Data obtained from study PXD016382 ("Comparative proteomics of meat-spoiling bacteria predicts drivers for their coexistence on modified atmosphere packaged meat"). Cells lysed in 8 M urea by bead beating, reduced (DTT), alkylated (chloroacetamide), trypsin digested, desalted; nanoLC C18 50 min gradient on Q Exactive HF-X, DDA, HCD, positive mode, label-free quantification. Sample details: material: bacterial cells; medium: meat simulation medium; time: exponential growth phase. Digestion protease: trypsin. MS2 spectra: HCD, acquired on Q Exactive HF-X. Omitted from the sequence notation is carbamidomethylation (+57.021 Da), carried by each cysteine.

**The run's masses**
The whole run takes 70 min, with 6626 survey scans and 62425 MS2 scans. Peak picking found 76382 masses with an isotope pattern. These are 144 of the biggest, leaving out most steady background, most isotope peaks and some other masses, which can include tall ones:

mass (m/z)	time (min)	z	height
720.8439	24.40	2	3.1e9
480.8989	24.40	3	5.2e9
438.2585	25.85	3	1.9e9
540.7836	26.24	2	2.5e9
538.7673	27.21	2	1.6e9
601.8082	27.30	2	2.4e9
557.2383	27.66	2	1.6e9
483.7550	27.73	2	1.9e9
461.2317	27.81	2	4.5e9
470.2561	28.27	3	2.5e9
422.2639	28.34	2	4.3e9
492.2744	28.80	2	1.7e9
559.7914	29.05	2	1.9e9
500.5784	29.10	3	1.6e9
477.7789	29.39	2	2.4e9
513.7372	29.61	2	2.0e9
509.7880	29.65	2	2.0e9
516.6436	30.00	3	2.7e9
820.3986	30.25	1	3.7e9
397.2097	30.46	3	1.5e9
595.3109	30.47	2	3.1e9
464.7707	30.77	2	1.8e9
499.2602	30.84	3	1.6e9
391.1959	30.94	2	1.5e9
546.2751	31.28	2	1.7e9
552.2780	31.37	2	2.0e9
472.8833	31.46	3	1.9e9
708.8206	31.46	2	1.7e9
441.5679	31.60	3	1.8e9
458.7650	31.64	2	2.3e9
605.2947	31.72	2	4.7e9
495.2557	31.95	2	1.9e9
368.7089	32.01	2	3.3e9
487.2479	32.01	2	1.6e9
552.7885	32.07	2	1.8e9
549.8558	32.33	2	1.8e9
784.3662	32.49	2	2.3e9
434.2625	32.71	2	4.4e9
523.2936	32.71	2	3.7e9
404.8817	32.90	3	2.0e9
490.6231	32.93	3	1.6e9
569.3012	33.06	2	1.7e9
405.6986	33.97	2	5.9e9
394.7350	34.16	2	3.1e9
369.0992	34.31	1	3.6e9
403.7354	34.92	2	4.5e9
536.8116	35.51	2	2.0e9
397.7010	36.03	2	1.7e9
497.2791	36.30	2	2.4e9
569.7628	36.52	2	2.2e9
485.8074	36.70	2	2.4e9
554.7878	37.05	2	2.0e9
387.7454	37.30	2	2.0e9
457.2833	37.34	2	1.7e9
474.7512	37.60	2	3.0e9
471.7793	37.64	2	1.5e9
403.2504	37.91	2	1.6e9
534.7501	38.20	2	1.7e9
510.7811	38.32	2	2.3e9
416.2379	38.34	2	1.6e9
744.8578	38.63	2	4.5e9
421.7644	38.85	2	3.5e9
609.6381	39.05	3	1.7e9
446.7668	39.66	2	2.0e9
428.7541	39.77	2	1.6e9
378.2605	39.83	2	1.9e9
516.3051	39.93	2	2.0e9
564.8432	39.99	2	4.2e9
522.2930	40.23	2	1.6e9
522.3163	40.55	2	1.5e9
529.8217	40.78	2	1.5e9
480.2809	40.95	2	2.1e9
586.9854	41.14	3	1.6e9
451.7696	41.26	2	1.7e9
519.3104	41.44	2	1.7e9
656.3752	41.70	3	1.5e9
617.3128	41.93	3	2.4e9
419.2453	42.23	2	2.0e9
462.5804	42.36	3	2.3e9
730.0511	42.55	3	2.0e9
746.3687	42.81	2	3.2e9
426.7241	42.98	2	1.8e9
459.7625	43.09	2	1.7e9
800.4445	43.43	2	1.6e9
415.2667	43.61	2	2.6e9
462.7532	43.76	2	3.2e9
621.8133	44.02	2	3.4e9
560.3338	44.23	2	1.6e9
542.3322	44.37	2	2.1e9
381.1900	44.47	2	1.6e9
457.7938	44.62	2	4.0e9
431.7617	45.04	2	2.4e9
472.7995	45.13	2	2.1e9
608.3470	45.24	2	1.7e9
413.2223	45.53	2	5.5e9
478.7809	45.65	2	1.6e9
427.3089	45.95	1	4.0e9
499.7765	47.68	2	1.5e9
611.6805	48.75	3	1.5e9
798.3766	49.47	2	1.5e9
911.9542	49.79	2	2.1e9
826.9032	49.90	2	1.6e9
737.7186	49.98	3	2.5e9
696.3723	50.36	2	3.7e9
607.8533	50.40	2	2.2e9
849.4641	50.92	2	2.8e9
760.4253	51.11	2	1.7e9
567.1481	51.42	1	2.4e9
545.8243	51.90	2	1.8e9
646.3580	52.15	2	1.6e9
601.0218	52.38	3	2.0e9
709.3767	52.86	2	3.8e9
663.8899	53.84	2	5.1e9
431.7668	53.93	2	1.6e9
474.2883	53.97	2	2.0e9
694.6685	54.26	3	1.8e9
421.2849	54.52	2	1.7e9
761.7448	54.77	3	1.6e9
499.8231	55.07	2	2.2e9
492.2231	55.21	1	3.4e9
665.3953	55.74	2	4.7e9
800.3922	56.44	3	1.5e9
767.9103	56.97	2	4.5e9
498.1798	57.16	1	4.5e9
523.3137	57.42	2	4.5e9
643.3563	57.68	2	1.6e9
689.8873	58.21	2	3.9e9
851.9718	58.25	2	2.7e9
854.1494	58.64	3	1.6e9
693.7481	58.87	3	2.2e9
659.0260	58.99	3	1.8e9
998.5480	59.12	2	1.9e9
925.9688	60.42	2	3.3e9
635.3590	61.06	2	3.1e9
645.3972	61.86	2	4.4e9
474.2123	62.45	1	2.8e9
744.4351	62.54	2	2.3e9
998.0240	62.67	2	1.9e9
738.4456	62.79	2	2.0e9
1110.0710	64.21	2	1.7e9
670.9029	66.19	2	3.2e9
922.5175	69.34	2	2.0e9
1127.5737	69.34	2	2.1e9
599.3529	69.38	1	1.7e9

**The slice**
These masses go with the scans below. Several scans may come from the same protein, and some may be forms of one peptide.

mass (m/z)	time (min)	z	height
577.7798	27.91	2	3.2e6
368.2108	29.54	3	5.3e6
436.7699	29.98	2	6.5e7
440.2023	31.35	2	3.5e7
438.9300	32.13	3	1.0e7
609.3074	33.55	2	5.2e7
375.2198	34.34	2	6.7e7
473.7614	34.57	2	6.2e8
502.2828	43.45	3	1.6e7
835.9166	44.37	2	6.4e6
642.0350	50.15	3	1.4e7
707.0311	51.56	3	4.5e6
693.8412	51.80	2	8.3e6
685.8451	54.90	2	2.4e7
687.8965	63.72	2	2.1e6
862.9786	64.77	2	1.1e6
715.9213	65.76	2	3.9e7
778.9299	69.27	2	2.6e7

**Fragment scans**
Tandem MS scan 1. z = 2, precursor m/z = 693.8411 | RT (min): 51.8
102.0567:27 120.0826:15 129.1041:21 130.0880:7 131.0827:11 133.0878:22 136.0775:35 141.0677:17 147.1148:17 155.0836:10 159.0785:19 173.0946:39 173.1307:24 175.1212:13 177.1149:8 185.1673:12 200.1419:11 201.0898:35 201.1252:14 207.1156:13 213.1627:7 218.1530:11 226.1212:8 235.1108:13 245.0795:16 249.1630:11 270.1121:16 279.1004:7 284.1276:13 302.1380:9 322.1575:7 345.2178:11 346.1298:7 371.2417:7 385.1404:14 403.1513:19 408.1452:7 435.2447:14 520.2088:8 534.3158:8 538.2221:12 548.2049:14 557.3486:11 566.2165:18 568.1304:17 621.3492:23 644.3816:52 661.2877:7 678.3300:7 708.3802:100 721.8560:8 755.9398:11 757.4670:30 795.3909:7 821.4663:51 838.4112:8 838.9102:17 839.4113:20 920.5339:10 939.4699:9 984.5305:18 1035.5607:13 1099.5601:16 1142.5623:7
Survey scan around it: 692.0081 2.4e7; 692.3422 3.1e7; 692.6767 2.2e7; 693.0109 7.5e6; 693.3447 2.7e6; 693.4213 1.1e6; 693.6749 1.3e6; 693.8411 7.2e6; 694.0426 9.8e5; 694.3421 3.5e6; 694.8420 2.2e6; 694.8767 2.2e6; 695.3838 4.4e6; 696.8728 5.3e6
Candidates, best first:
1. GTEDYISSVLM[+15.9949]R [99%]
Protein: Protein translocase subunit SecY (secY, A0AAW9JRQ6)
Annotated peaks:
m/z 102.0567: immonium E
m/z 131.0827: a2
m/z 136.0775: immonium Y
m/z 141.0677: b2-H2O
m/z 159.0785: b2
m/z 175.1212: y1
m/z 270.1121: b3-H2O
m/z 322.1575: y2
m/z 346.1298: int(TED)
m/z 385.1404: b4-H2O
m/z 403.1513: b4
m/z 408.1452: int(EDY)
m/z 435.2447: y3
m/z 534.3158: y4
m/z 538.2221: a5
m/z 548.2049: b5-H2O
m/z 557.3486: y5-CH4SO
m/z 566.2165: b5
m/z 621.3492: y5
m/z 644.3816: y6-CH4SO
m/z 661.2877: b6-H2O
m/z 708.3802: y6
m/z 757.4670: y7-CH4SO
m/z 821.4663: y7
m/z 920.5339: y8-CH4SO
m/z 984.5305: y8
m/z 1035.5607: y9-CH4SO
m/z 1099.5601: y9

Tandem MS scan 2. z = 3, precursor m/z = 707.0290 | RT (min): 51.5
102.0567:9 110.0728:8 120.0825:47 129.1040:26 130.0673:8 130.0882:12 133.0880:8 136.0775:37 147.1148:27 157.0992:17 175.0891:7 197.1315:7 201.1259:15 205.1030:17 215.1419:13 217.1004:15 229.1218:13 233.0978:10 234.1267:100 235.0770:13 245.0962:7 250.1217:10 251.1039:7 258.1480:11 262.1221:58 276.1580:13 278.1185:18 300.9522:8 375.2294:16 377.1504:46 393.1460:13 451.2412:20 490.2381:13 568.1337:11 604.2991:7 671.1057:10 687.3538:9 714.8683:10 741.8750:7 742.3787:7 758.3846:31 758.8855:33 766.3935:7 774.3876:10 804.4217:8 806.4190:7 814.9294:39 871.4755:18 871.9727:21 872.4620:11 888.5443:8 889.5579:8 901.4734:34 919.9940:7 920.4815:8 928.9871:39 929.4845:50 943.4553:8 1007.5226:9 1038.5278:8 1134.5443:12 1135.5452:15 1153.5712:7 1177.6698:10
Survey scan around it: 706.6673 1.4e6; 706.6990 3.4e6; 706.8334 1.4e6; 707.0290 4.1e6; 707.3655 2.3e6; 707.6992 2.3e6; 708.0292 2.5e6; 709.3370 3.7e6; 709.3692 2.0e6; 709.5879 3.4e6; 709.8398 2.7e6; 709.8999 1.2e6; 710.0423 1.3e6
Candidates, best first:
1. NFDILSFKDHPSINDVEK as its M+1 isotope [99%]
Protein: Ribosome maturation factor RimM (rimM, A0AAW9K891)
Annotated peaks:
m/z 102.0567: immonium E
m/z 110.0728: immonium H
m/z 120.0825: immonium F
m/z 129.1040: y1-H2O
m/z 130.0673: y2-NH3 2+
m/z 130.0882: y1-NH3
m/z 147.1148: y1
m/z 201.1259: int(LS)
m/z 229.1218: int(DI)
m/z 234.1267: a2
m/z 245.0962: b2-NH3
m/z 258.1480: y2-H2O
m/z 262.1221: b2
m/z 276.1580: y2
m/z 375.2294: y3
m/z 377.1504: b3
m/z 451.2412: y8 2+
m/z 490.2381: b4
m/z 604.2991: y5
m/z 714.8683: y12 2+
m/z 758.3846: y13 2+
m/z 758.8855: y13 2+ isotope
m/z 804.4217: y7
m/z 806.4190: y14-NH3 2+
m/z 814.9294: y14 2+
m/z 871.4755: y15 2+
m/z 871.9727: y15 2+ isotope
m/z 901.4734: y8
m/z 928.9871: y16 2+
m/z 929.4845: y16 2+ isotope
m/z 1038.5278: y9
m/z 1135.5452: y10-H2O
m/z 1153.5712: y10

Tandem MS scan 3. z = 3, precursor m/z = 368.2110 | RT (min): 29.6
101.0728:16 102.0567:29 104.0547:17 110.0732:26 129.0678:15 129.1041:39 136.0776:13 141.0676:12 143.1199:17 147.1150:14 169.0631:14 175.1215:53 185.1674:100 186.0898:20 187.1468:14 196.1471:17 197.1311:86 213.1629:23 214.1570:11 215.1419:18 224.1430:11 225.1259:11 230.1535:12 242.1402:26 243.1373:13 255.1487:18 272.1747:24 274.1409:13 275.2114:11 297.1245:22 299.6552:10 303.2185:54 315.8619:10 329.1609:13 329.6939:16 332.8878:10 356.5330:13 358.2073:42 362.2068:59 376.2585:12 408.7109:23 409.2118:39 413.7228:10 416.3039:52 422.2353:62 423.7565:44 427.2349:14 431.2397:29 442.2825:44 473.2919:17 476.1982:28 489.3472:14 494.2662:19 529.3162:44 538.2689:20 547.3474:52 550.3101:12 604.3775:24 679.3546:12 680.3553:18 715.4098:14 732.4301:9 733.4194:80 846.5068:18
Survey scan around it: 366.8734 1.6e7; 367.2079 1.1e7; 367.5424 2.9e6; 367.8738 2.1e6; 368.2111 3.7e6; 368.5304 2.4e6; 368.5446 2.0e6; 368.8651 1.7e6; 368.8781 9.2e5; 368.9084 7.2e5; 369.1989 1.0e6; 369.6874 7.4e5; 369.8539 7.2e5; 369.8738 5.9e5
Candidates, best first:
1. QLEGQMIKR [99%]
Protein: Protein translocase subunit SecY (secY, A0AAW9JRQ6)
Annotated peaks:
m/z 101.0728: a1
m/z 102.0567: immonium E
m/z 104.0547: immonium M
m/z 175.1215: y1
m/z 214.1570: a2
m/z 224.1430: b2-H2O
m/z 225.1259: b2-NH3
m/z 303.2185: y2
m/z 329.6939: y5-NH3 2+
m/z 358.2073: y6-NH3 2+
m/z 362.2068: precursor-H2O 3+
m/z 416.3039: y3
m/z 422.2353: y7-H2O 2+
m/z 431.2397: y7 2+
m/z 538.2689: b5-H2O
m/z 547.3474: y4
m/z 732.4301: y6
Likely also present: GRDM[+15.9949]VSGLPR [z=3] - y2 272.1747, b3 329.1609, y4 442.2825, b4 476.1982, y5 529.3162

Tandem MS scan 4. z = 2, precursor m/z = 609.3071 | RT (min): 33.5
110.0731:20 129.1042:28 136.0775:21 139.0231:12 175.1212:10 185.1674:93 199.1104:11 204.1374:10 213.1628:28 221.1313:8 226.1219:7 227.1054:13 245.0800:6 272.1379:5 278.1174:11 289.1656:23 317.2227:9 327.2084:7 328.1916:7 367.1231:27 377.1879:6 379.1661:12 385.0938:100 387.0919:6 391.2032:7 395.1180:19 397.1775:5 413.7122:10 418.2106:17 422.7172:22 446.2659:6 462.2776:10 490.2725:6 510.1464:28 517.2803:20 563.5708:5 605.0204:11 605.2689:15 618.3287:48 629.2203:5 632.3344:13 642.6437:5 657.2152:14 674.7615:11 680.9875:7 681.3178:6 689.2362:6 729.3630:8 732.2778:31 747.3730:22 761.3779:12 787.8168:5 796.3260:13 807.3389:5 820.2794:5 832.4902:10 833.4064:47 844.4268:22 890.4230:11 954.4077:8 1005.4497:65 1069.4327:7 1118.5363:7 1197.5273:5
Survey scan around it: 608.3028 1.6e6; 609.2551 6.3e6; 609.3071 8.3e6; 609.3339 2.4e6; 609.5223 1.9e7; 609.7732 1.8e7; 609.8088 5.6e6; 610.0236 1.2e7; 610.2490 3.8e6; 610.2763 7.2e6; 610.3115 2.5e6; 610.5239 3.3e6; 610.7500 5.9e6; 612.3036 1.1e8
Candidates, best first:
1. VIDEEGEEIGK [99%]
Protein: Ribosome maturation factor RimM (rimM, A0AAW9K891)
Annotated peaks:
m/z 129.1042: y1-H2O
m/z 185.1674: a2
m/z 204.1374: y2
m/z 213.1628: b2
m/z 317.2227: y3
m/z 328.1916: b3
m/z 446.2659: y4
m/z 632.3344: y6
m/z 761.3779: y7
m/z 890.4230: y8
m/z 1005.4497: y9
m/z 1118.5363: y10

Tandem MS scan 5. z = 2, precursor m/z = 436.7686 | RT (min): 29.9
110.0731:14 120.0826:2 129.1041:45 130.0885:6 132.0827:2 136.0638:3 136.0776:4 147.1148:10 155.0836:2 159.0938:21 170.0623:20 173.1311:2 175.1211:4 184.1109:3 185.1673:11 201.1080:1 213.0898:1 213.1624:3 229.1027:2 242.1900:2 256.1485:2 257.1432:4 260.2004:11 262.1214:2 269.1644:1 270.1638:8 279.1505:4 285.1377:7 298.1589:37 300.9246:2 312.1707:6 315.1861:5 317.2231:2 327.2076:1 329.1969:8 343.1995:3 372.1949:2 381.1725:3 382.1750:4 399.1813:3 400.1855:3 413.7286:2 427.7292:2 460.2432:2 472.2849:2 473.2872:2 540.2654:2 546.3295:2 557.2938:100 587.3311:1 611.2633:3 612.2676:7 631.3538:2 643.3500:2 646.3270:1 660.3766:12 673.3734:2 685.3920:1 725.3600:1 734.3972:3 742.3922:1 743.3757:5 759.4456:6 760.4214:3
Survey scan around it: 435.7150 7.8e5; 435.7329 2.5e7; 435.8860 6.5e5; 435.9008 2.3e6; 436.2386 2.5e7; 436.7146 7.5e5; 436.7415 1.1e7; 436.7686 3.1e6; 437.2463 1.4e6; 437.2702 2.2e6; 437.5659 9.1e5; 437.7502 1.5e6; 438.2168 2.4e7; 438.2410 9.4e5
Candidates, best first:
1. IVNTQGLK [90%]
Protein: Ribosome maturation factor RimM (rimM, A0AAW9K891)
Annotated peaks:
m/z 129.1041: y1-H2O
m/z 130.0885: y1-NH3
m/z 147.1148: y1
m/z 185.1673: a2
m/z 213.1624: b2
m/z 242.1900: y2-H2O
m/z 260.2004: y2
m/z 317.2231: y3
m/z 327.2076: b3
m/z 546.3295: y5
m/z 643.3500: y6-NH3
m/z 660.3766: y6
m/z 759.4456: y7

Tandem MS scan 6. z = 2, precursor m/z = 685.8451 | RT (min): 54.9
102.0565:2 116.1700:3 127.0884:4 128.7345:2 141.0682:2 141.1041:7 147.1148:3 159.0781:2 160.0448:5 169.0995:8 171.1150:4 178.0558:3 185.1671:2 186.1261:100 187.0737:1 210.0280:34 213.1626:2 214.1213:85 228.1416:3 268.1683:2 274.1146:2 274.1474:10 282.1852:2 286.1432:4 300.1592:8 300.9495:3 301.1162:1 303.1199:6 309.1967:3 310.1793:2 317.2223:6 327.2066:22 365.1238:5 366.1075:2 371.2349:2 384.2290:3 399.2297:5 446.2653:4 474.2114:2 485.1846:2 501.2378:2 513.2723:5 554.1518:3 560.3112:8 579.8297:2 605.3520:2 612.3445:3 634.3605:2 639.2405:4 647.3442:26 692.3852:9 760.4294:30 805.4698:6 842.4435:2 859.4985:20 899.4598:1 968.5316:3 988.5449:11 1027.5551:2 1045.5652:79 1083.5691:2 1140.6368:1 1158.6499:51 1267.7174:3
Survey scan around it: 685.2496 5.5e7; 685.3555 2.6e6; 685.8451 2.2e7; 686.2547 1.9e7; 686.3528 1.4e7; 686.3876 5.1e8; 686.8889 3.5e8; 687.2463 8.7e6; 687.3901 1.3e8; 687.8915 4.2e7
Relative to scan 1, this peptide measures about 15.99 Da lighter. Shared peaks include scan 1's b2. Shifted by that mass: that scan's y5 to 605.3520, y6 to 692.3852, y7 to 805.4698, y8 to 968.5316, y9 to 1083.5691.
Candidates, best first:
1. GTEDYISSVLMR [90%]
Protein: Protein translocase subunit SecY (secY, A0AAW9JRQ6)
Annotated peaks:
m/z 102.0565: immonium E
m/z 141.0682: b2-H2O
m/z 159.0781: b2
m/z 605.3520: y5
m/z 692.3852: y6
m/z 805.4698: y7
m/z 968.5316: y8
m/z 1083.5691: y9
Likely also present: NVIGEVLSNEGLK [z=2] - y1 147.1148, b2 214.1213, y3 317.2223, b3 327.2066, b4 384.2290, y4 446.2653, b5 513.2723, y5 560.3112, b6 612.3445, y6 647.3442, y7 760.4294, y8 859.4985, y9 988.5449, y10 1045.5652, y11 1158.6499

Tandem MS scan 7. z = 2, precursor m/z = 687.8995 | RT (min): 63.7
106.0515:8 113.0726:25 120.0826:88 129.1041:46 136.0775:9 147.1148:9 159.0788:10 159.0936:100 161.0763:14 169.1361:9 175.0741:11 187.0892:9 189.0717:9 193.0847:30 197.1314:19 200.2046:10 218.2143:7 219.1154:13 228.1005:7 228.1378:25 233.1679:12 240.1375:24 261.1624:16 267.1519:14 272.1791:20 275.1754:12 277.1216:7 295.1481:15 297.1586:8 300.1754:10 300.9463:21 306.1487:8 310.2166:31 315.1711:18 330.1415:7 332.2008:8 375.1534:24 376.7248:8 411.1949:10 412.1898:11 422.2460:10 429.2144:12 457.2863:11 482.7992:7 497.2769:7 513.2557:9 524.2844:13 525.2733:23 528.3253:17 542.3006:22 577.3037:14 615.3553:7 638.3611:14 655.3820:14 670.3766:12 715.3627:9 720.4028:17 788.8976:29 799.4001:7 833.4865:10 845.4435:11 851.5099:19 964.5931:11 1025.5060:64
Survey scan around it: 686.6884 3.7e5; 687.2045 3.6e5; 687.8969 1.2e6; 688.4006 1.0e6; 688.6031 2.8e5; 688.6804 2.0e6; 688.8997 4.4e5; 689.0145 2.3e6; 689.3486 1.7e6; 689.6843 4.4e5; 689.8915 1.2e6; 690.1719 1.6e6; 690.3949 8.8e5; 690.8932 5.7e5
Candidates, best first:
1. INSAGVIPVIFASS [90%]
Protein: Protein translocase subunit SecY (secY, A0AAW9JRQ6)
Annotated peaks:
m/z 106.0515: y1
m/z 120.0826: immonium F
m/z 175.0741: y2-H2O
m/z 193.0847: y2
m/z 228.1378: b2
m/z 297.1586: b3-H2O
m/z 306.1487: int(FAS)
m/z 310.2166: int(VIP)
m/z 315.1711: b3
m/z 332.2008: int(IFA)
m/z 411.1949: y4
m/z 457.2863: int(PVIF)
m/z 524.2844: b6-H2O
m/z 525.2733: b6-NH3
m/z 528.3253: int(PVIFA)
m/z 542.3006: b6
m/z 615.3553: int(PVIFAS)
m/z 638.3611: b7-NH3
m/z 655.3820: b7
m/z 720.4028: y7
m/z 833.4865: y8
m/z 851.5099: b9
m/z 964.5931: b10

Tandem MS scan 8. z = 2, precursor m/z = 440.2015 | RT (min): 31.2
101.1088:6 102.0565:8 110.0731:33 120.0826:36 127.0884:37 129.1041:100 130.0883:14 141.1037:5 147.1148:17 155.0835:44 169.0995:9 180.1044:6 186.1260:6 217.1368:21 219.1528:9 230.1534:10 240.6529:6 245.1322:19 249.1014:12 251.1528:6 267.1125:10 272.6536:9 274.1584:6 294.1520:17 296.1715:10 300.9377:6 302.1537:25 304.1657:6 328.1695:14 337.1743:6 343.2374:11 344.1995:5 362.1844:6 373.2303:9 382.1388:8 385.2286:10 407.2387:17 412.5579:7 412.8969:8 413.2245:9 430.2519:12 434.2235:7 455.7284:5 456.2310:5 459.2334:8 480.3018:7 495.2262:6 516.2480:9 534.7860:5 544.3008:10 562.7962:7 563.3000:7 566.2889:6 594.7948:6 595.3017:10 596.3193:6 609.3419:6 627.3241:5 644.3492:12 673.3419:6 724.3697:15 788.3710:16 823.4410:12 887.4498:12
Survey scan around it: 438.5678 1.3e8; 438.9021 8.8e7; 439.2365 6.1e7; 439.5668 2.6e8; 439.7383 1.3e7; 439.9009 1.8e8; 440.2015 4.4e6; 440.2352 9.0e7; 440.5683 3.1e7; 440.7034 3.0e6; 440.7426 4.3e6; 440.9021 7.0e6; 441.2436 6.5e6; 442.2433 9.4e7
Candidates, best first:
1. TDFPDER [85%]
Protein: Ribosome maturation factor RimM (rimM, A0AAW9K891)
Annotated peaks:
m/z 102.0565: immonium E
m/z 120.0826: immonium F
m/z 304.1657: y2
m/z 516.2480: y4

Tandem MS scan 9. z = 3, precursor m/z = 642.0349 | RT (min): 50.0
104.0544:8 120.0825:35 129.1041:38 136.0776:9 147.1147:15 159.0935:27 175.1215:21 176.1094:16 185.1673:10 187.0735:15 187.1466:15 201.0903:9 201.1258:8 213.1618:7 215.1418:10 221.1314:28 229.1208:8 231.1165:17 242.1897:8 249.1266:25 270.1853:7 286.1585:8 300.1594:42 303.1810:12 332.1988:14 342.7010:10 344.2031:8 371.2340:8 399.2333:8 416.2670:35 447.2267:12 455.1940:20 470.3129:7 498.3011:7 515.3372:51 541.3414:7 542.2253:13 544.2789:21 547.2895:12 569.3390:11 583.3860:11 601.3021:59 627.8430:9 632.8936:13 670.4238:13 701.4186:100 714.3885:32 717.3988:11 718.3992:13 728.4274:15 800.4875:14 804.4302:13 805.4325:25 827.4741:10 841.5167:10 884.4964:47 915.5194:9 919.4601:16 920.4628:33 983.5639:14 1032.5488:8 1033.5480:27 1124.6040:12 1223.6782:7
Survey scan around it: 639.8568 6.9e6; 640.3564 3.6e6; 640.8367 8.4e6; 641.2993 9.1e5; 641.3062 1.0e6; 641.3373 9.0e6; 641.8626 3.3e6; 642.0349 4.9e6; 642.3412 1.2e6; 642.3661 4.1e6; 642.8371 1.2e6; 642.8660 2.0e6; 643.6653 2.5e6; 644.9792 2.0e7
Candidates, best first:
1. IKEVLSPGANDVWVIQR [99%]
Protein: Ribosome maturation factor RimM (rimM, A0AAW9K891)
Annotated peaks:
m/z 159.0935: immonium W
m/z 175.1215: y1
m/z 242.1897: b2
m/z 286.1585: y2-NH3
m/z 303.1810: y2
m/z 342.7010: y5-NH3 2+
m/z 371.2340: b3
m/z 416.2670: y3
m/z 455.1940: int(PGAND)
m/z 515.3372: y4
m/z 583.3860: b5
m/z 627.8430: y11 2+
m/z 670.4238: b6
m/z 701.4186: y5
m/z 800.4875: y6
m/z 915.5194: y7
m/z 1124.6040: b11
m/z 1223.6782: b12
Likely also present: FTLDSGLSDAVR [z=2] - b2 249.1266, y5 547.2895, y7 717.3988, y8 804.4302, y9 919.4601, y10 1032.5488

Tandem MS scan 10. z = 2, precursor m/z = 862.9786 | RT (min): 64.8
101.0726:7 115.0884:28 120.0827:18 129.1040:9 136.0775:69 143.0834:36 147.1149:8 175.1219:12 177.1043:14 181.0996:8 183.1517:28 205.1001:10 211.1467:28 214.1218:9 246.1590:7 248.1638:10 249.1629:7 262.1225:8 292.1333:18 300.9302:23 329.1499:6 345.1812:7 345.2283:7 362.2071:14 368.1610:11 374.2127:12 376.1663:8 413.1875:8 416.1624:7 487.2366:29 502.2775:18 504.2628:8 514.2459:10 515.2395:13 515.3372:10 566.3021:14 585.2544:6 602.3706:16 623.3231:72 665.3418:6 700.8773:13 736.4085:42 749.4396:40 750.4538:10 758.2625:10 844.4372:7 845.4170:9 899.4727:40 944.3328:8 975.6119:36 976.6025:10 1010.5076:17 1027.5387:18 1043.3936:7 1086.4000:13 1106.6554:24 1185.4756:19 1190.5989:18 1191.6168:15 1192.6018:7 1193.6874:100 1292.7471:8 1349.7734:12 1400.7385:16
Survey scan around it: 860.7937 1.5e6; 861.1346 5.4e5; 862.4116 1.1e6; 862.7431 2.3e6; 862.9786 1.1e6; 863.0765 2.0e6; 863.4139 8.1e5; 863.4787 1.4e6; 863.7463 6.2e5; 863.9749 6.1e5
Candidates, best first:
1. GFGNGVSMIIFSGIVAR [90%]
Protein: Protein translocase subunit SecY (secY, A0AAW9JRQ6)
Annotated peaks:
m/z 120.0827: immonium F
m/z 175.1219: y1
m/z 177.1043: a2
m/z 205.1001: b2
m/z 246.1590: y2
m/z 262.1225: b3
m/z 292.1333: int(FSG)
m/z 345.2283: y3
m/z 376.1663: b4
m/z 416.1624: b5-NH3
m/z 514.2459: b6-H2O
m/z 515.3372: y5
m/z 602.3706: y6
m/z 749.4396: y7
m/z 845.4170: b9-H2O
m/z 975.6119: y9
m/z 1106.6554: y10
m/z 1192.6018: b12-H2O
m/z 1193.6874: y11
m/z 1292.7471: y12
m/z 1349.7734: y13

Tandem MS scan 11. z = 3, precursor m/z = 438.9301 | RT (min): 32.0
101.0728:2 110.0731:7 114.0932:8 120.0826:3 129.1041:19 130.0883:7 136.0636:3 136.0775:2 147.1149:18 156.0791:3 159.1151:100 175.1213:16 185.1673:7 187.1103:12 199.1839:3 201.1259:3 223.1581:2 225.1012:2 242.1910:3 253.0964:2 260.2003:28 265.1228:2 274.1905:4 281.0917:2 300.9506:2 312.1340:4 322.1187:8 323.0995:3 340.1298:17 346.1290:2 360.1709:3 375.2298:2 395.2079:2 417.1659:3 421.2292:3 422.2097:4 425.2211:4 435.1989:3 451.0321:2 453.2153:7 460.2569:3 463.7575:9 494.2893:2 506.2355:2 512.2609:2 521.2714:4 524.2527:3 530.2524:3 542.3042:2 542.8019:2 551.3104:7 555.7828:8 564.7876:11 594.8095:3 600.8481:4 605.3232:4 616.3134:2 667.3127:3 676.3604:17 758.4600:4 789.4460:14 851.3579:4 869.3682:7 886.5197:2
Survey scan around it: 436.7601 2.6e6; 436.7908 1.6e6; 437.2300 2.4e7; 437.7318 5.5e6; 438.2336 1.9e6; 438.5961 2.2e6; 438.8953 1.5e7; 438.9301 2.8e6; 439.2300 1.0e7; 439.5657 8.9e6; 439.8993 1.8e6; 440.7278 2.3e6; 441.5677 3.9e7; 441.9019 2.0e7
Candidates, best first:
1. IVNTQGLKGEVR as its M+1 isotope [90%]
Protein: Ribosome maturation factor RimM (rimM, A0AAW9K891)
Annotated peaks:
m/z 101.0728: immonium Q
m/z 175.1213: y1
m/z 185.1673: a2
m/z 274.1905: y2
m/z 460.2569: y4
m/z 494.2893: y9 2+
m/z 542.3042: y10-H2O 2+
m/z 542.8019: y10-NH3 2+
m/z 551.3104: y10 2+
m/z 600.8481: y11 2+
m/z 758.4600: y7
m/z 886.5197: y8

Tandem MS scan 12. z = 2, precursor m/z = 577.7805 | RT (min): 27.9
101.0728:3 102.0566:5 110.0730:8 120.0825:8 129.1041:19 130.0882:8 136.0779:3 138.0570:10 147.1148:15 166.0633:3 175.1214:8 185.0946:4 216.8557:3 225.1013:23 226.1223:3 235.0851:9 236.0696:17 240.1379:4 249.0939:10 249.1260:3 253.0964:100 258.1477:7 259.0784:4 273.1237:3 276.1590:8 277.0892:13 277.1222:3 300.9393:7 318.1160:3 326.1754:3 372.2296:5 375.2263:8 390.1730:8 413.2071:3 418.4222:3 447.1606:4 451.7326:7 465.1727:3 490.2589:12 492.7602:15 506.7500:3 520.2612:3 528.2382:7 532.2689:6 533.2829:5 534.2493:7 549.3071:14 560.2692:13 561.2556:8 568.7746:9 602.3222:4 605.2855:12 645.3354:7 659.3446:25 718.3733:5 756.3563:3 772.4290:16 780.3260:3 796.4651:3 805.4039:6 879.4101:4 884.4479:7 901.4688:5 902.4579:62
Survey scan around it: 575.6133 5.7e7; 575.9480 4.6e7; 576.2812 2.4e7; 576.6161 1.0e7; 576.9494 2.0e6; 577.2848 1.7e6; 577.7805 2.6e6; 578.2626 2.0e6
Candidates, best first:
1. DHPSIN[+0.9840]DVEK [99%]
Protein: Ribosome maturation factor RimM (rimM, A0AAW9K891)
Annotated peaks:
m/z 102.0566: immonium E
m/z 110.0730: immonium H
m/z 129.1041: y1-H2O
m/z 130.0882: y1-NH3
m/z 147.1148: y1
m/z 185.0946: int(PS)
m/z 225.1013: a2
m/z 235.0851: b2-H2O
m/z 253.0964: b2
m/z 258.1477: y2-H2O
m/z 276.1590: y2
m/z 375.2263: y3
m/z 413.2071: int(PSIN[+0.9840])
m/z 451.7326: y8 2+
m/z 490.2589: y4
m/z 520.2612: y9 2+
m/z 528.2382: int(PSIN[+0.9840]D)
m/z 568.7746: precursor-H2O 2+
m/z 605.2855: y5
m/z 718.3733: y6
m/z 780.3260: b7
m/z 805.4039: y7
m/z 884.4479: y8-H2O
m/z 902.4579: y8

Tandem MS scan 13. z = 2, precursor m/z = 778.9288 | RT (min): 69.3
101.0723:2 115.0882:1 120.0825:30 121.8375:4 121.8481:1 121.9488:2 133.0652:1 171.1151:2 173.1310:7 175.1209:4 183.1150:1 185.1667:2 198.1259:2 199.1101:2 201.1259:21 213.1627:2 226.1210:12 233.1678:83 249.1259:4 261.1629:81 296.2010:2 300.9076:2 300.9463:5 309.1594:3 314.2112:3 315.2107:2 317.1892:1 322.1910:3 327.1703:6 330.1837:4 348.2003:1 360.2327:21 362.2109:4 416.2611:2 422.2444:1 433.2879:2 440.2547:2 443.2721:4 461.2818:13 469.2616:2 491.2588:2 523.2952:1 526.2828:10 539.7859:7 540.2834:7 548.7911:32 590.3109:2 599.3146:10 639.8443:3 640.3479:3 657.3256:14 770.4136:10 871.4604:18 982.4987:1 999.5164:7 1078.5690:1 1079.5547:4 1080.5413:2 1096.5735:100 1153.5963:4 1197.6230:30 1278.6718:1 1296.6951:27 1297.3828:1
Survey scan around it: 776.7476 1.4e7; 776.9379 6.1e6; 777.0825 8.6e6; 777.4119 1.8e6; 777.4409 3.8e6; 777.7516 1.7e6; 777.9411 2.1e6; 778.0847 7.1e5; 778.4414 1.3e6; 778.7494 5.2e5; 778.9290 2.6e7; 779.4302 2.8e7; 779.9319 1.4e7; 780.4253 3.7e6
Candidates, best first:
1. FIVTPQTIMGFFR [99%]
Protein: Protein translocase subunit SecY (secY, A0AAW9JRQ6)
Annotated peaks:
m/z 101.0723: immonium Q
m/z 120.0825: immonium F
m/z 171.1151: int(TP-CO)
m/z 173.1310: int(VT-CO)
m/z 175.1209: y1
m/z 183.1150: int(VT-H2O)
m/z 185.1667: int(IV-CO)
m/z 198.1259: int(PQ-CO)
m/z 199.1101: int(TP)
m/z 201.1259: int(VT)
m/z 213.1627: int(IV)
m/z 226.1210: int(PQ)
m/z 233.1678: a2
m/z 261.1629: b2
m/z 296.2010: int(IVT-H2O)
m/z 309.1594: int(TPQ-H2O)
m/z 314.2112: int(IVT)
m/z 322.1910: y2
m/z 327.1703: int(TPQ)
m/z 360.2327: b3
m/z 433.2879: a4
m/z 440.2547: int(PQTI)
m/z 443.2721: b4-H2O
m/z 461.2818: b4
m/z 469.2616: y3
m/z 491.2588: y8-H2O 2+
m/z 526.2828: y4
m/z 539.7859: y9-H2O 2+
m/z 540.2834: y9-H2O 2+ isotope
m/z 548.7911: y9 2+
m/z 590.3109: y10-H2O 2+
m/z 599.3146: y10 2+
m/z 639.8443: y11-H2O 2+
m/z 640.3479: y11-H2O 2+ isotope
m/z 657.3256: y5
m/z 770.4136: y6
m/z 871.4604: y7
m/z 982.4987: y8-NH3
m/z 999.5164: y8
m/z 1078.5690: y9-H2O
m/z 1079.5547: y9-NH3
m/z 1096.5735: y9
m/z 1197.6230: y10
m/z 1278.6718: y11-H2O
m/z 1296.6951: y11

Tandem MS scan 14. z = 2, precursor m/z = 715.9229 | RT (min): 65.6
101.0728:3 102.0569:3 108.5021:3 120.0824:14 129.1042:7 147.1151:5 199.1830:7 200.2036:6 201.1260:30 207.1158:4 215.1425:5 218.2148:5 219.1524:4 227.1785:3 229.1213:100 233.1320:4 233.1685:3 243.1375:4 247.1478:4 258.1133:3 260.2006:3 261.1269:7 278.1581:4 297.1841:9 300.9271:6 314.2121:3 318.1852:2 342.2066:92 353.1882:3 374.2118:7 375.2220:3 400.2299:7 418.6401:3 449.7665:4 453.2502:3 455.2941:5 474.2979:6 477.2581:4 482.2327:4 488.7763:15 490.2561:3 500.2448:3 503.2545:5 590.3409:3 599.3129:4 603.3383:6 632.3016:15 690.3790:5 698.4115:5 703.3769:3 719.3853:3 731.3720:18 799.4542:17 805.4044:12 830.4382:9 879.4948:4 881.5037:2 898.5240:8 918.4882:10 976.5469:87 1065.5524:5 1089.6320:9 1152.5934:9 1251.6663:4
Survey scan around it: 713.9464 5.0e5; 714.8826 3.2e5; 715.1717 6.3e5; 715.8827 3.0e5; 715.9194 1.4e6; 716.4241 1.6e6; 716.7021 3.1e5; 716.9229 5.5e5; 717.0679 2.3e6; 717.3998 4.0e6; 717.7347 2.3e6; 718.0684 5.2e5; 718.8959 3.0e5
Candidates, best first:
1. DLLIPYIEEVVK [99%]
Protein: Ribosome maturation factor RimM (rimM, A0AAW9K891)
Annotated peaks:
m/z 102.0569: immonium E
m/z 129.1042: y1-H2O
m/z 147.1151: y1
m/z 199.1830: int(LL-CO)
m/z 201.1260: a2
m/z 215.1425: int(IE-CO)
m/z 227.1785: int(LL)
m/z 229.1213: b2
m/z 233.1320: int(PY-CO)
m/z 243.1375: int(IE)
m/z 261.1269: int(PY)
m/z 314.2121: a3
m/z 342.2066: b3
m/z 374.2118: int(IPY)
m/z 455.2941: b4
m/z 474.2979: y4
m/z 488.7763: y8 2+
m/z 503.2545: int(PYIE)
m/z 603.3383: y5
m/z 632.3016: int(PYIEE)
m/z 698.4115: y6-H2O
m/z 731.3720: int(PYIEEV)
m/z 879.4948: y7
m/z 976.5469: y8
m/z 1089.6320: y9

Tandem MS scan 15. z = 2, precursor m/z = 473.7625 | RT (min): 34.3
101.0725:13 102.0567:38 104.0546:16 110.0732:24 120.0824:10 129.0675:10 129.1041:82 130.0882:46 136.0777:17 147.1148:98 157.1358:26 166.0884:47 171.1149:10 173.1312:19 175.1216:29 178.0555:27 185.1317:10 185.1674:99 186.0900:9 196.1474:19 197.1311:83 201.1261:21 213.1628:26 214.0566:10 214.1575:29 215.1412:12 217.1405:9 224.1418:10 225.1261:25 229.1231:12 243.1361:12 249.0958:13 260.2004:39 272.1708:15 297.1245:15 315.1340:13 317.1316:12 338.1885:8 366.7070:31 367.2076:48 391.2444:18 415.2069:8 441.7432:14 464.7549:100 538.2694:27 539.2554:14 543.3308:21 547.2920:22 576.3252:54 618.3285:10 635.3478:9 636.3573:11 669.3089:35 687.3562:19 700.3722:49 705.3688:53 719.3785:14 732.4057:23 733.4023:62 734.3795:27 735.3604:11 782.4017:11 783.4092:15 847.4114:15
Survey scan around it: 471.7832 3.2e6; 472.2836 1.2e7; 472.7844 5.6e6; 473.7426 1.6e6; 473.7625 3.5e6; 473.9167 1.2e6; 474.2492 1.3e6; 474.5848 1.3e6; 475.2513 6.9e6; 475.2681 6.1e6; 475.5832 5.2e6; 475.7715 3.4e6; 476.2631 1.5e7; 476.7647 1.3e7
Relative to scan 3, this peptide measures about 156.10 Da lighter. Moved by the same mass: that scan's y2 to 147.1148 (y1 here), y3 to 260.2004 (y2 here), y4 to 391.2444 (y3 here), y6 to 576.3252 (y5 here).
Candidates, best first:
1. QLEGQMIK [99%]
Protein: Protein translocase subunit SecY (secY, A0AAW9JRQ6)
Annotated peaks:
m/z 101.0725: a1
m/z 102.0567: immonium E
m/z 104.0546: immonium M
m/z 129.1041: y1-H2O
m/z 130.0882: y1-NH3
m/z 147.1148: y1
m/z 214.1575: a2
m/z 224.1418: b2-H2O
m/z 225.1261: b2-NH3
m/z 260.2004: y2
m/z 297.1245: int(EGQ-H2O)
m/z 315.1340: int(EGQ)
m/z 317.1316: int(GQM)
m/z 391.2444: y3
m/z 464.7549: precursor-H2O 2+
m/z 538.2694: b5-H2O
m/z 539.2554: b5-NH3
m/z 576.3252: y5
m/z 669.3089: b6-H2O
m/z 687.3562: y6-H2O
m/z 705.3688: y6
m/z 782.4017: b7-H2O

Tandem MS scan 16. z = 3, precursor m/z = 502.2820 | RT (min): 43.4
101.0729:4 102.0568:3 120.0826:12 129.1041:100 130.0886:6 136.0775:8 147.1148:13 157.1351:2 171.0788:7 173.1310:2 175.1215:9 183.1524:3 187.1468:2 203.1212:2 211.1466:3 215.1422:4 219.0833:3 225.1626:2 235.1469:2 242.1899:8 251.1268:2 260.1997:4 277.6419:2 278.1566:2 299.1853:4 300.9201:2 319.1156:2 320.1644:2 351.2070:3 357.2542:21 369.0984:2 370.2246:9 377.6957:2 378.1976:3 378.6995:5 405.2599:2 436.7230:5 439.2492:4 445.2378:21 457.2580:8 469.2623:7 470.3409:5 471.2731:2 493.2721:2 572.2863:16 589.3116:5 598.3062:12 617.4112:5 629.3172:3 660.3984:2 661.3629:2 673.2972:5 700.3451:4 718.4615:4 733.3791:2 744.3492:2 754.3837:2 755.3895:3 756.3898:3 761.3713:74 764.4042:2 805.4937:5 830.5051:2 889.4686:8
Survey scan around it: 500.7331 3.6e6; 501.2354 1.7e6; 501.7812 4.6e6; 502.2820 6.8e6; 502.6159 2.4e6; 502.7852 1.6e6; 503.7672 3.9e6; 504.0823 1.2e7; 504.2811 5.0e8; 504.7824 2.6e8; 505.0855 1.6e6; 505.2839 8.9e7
Candidates, best first:
1. RAAASDQSTFLPLK [99%]
Protein: Protein translocase subunit SecY (secY, A0AAW9JRQ6)
Annotated peaks:
m/z 101.0729: immonium Q
m/z 120.0826: immonium F
m/z 129.1041: y1-H2O
m/z 130.0886: y1-NH3
m/z 147.1148: y1
m/z 260.1997: y2
m/z 277.6419: b6-H2O 2+
m/z 299.1853: b3
m/z 357.2542: y3
m/z 370.2246: b4
m/z 439.2492: b5-H2O
m/z 457.2580: b5
m/z 470.3409: y4
m/z 572.2863: b6
m/z 617.4112: y5
m/z 700.3451: b7
m/z 718.4615: y6
m/z 805.4937: y7
Likely also present: IKYEFFR [z=2] - y1 175.1215, b2 242.1899, y3 469.2623, y4 598.3062, y5 761.3713, y6 889.4686

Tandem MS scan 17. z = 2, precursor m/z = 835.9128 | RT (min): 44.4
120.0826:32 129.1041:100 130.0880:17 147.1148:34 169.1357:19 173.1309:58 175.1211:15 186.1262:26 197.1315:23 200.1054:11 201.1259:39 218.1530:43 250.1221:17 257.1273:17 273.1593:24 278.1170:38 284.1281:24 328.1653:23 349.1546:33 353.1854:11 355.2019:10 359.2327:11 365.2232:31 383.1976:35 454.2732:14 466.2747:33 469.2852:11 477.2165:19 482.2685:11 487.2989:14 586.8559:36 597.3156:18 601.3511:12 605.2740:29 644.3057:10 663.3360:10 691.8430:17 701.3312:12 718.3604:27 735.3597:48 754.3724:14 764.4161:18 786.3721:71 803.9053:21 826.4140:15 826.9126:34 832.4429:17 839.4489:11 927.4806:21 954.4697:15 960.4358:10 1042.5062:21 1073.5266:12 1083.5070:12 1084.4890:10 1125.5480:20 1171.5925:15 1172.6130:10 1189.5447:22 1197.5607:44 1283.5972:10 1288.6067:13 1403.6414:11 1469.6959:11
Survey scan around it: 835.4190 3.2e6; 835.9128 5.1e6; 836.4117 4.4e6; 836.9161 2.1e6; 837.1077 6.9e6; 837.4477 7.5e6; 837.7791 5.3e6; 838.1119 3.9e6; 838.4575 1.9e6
Candidates, best first:
1. VPADVM[+15.9949]DYYNAQIR [90%]
Protein: Protein translocase subunit SecY (secY, A0AAW9JRQ6)
Annotated peaks:
m/z 169.1357: a2
m/z 175.1211: y1
m/z 197.1315: b2
m/z 284.1281: int(PAD)
m/z 349.1546: int(YNA)
m/z 355.2019: a4
m/z 383.1976: b4
m/z 454.2732: a5
m/z 477.2165: int(YNAQ)
m/z 482.2685: b5
m/z 487.2989: y4
m/z 601.3511: y5
m/z 754.3724: y13-CH4SO 2+
m/z 764.4161: y6
m/z 786.3721: y13 2+
m/z 803.9053: precursor-CH4SO 2+
m/z 826.9126: precursor-H2O 2+
m/z 927.4806: y7
m/z 1042.5062: y8
m/z 1125.5480: y9-CH4SO
m/z 1189.5447: y9
m/z 1288.6067: y10
m/z 1403.6414: y11

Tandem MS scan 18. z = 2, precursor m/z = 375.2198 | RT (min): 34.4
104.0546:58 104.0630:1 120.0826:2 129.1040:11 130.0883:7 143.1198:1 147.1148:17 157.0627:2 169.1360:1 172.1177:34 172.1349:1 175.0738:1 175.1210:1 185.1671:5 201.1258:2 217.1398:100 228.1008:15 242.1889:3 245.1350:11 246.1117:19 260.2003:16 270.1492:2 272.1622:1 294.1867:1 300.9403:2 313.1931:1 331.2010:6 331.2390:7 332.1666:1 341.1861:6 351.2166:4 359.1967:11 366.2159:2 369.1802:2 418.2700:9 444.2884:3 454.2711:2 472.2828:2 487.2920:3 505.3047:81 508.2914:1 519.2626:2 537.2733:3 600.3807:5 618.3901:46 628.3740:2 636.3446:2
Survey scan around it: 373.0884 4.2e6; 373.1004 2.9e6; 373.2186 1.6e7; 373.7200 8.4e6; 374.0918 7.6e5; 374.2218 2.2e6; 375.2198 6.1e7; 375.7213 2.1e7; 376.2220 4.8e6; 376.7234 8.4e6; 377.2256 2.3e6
Candidates, best first:
1. MLSSALK [99%]
Protein: Protein translocase subunit SecY (secY, A0AAW9JRQ6)
Annotated peaks:
m/z 104.0546: immonium M
m/z 129.1040: y1-H2O
m/z 130.0883: y1-NH3
m/z 147.1148: y1
m/z 157.0627: int(SS-H2O)
m/z 175.0738: int(SS)
m/z 201.1258: y4-NH3 2+
m/z 217.1398: a2
m/z 228.1008: int(SSA-H2O)
m/z 242.1889: y2-H2O
m/z 245.1350: b2
m/z 246.1117: int(SSA)
m/z 260.2003: y2
m/z 272.1622: int(SAL)
m/z 331.2390: y3
m/z 332.1666: b3
m/z 359.1967: int(LSSA)
m/z 366.2159: precursor-H2O 2+
m/z 418.2700: y4
m/z 487.2920: y5-H2O
m/z 505.3047: y5
m/z 600.3807: y6-H2O
m/z 618.3901: y6

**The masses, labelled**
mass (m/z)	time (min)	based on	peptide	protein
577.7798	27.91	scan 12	DHPSIN[+0.9840]DVEK	rimM
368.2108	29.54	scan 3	QLEGQMIKR	secY
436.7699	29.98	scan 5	IVNTQGLK	rimM
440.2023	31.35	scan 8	TDFPDER	rimM
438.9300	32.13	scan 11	IVNTQGLKGEVR as its M+1 isotope	rimM
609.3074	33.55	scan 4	VIDEEGEEIGK	rimM
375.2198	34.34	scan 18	MLSSALK	secY
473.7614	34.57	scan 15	QLEGQMIK	secY
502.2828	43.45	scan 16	RAAASDQSTFLPLK	secY
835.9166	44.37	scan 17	VPADVM[+15.9949]DYYNAQIR	secY
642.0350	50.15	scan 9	IKEVLSPGANDVWVIQR	rimM
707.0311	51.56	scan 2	NFDILSFKDHPSINDVEK as its M+1 isotope	rimM
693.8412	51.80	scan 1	GTEDYISSVLM[+15.9949]R	secY
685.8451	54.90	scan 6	GTEDYISSVLMR	secY
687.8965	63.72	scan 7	INSAGVIPVIFASS	secY
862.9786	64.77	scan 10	GFGNGVSMIIFSGIVAR	secY
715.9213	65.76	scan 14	DLLIPYIEEVVK	rimM
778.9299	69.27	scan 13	FIVTPQTIMGFFR	secY

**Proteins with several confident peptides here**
- Scans 1, 3, 6, 7, 10, 13, 15, 16, 17 and 18: 9 peptides of Protein translocase subunit SecY (secY, A0AAW9JRQ6). These scans cover residues 4-10, 174-204, 248-288, 355-366 and 415-423 of its 430 residues.
- Scans 2, 4, 5, 8, 9, 11, 12 and 14: 8 peptides of Ribosome maturation factor RimM (rimM, A0AAW9K891). These scans cover residues 10-21, 26-32, 61-78, 109-136 and 141-152 of its 171 residues.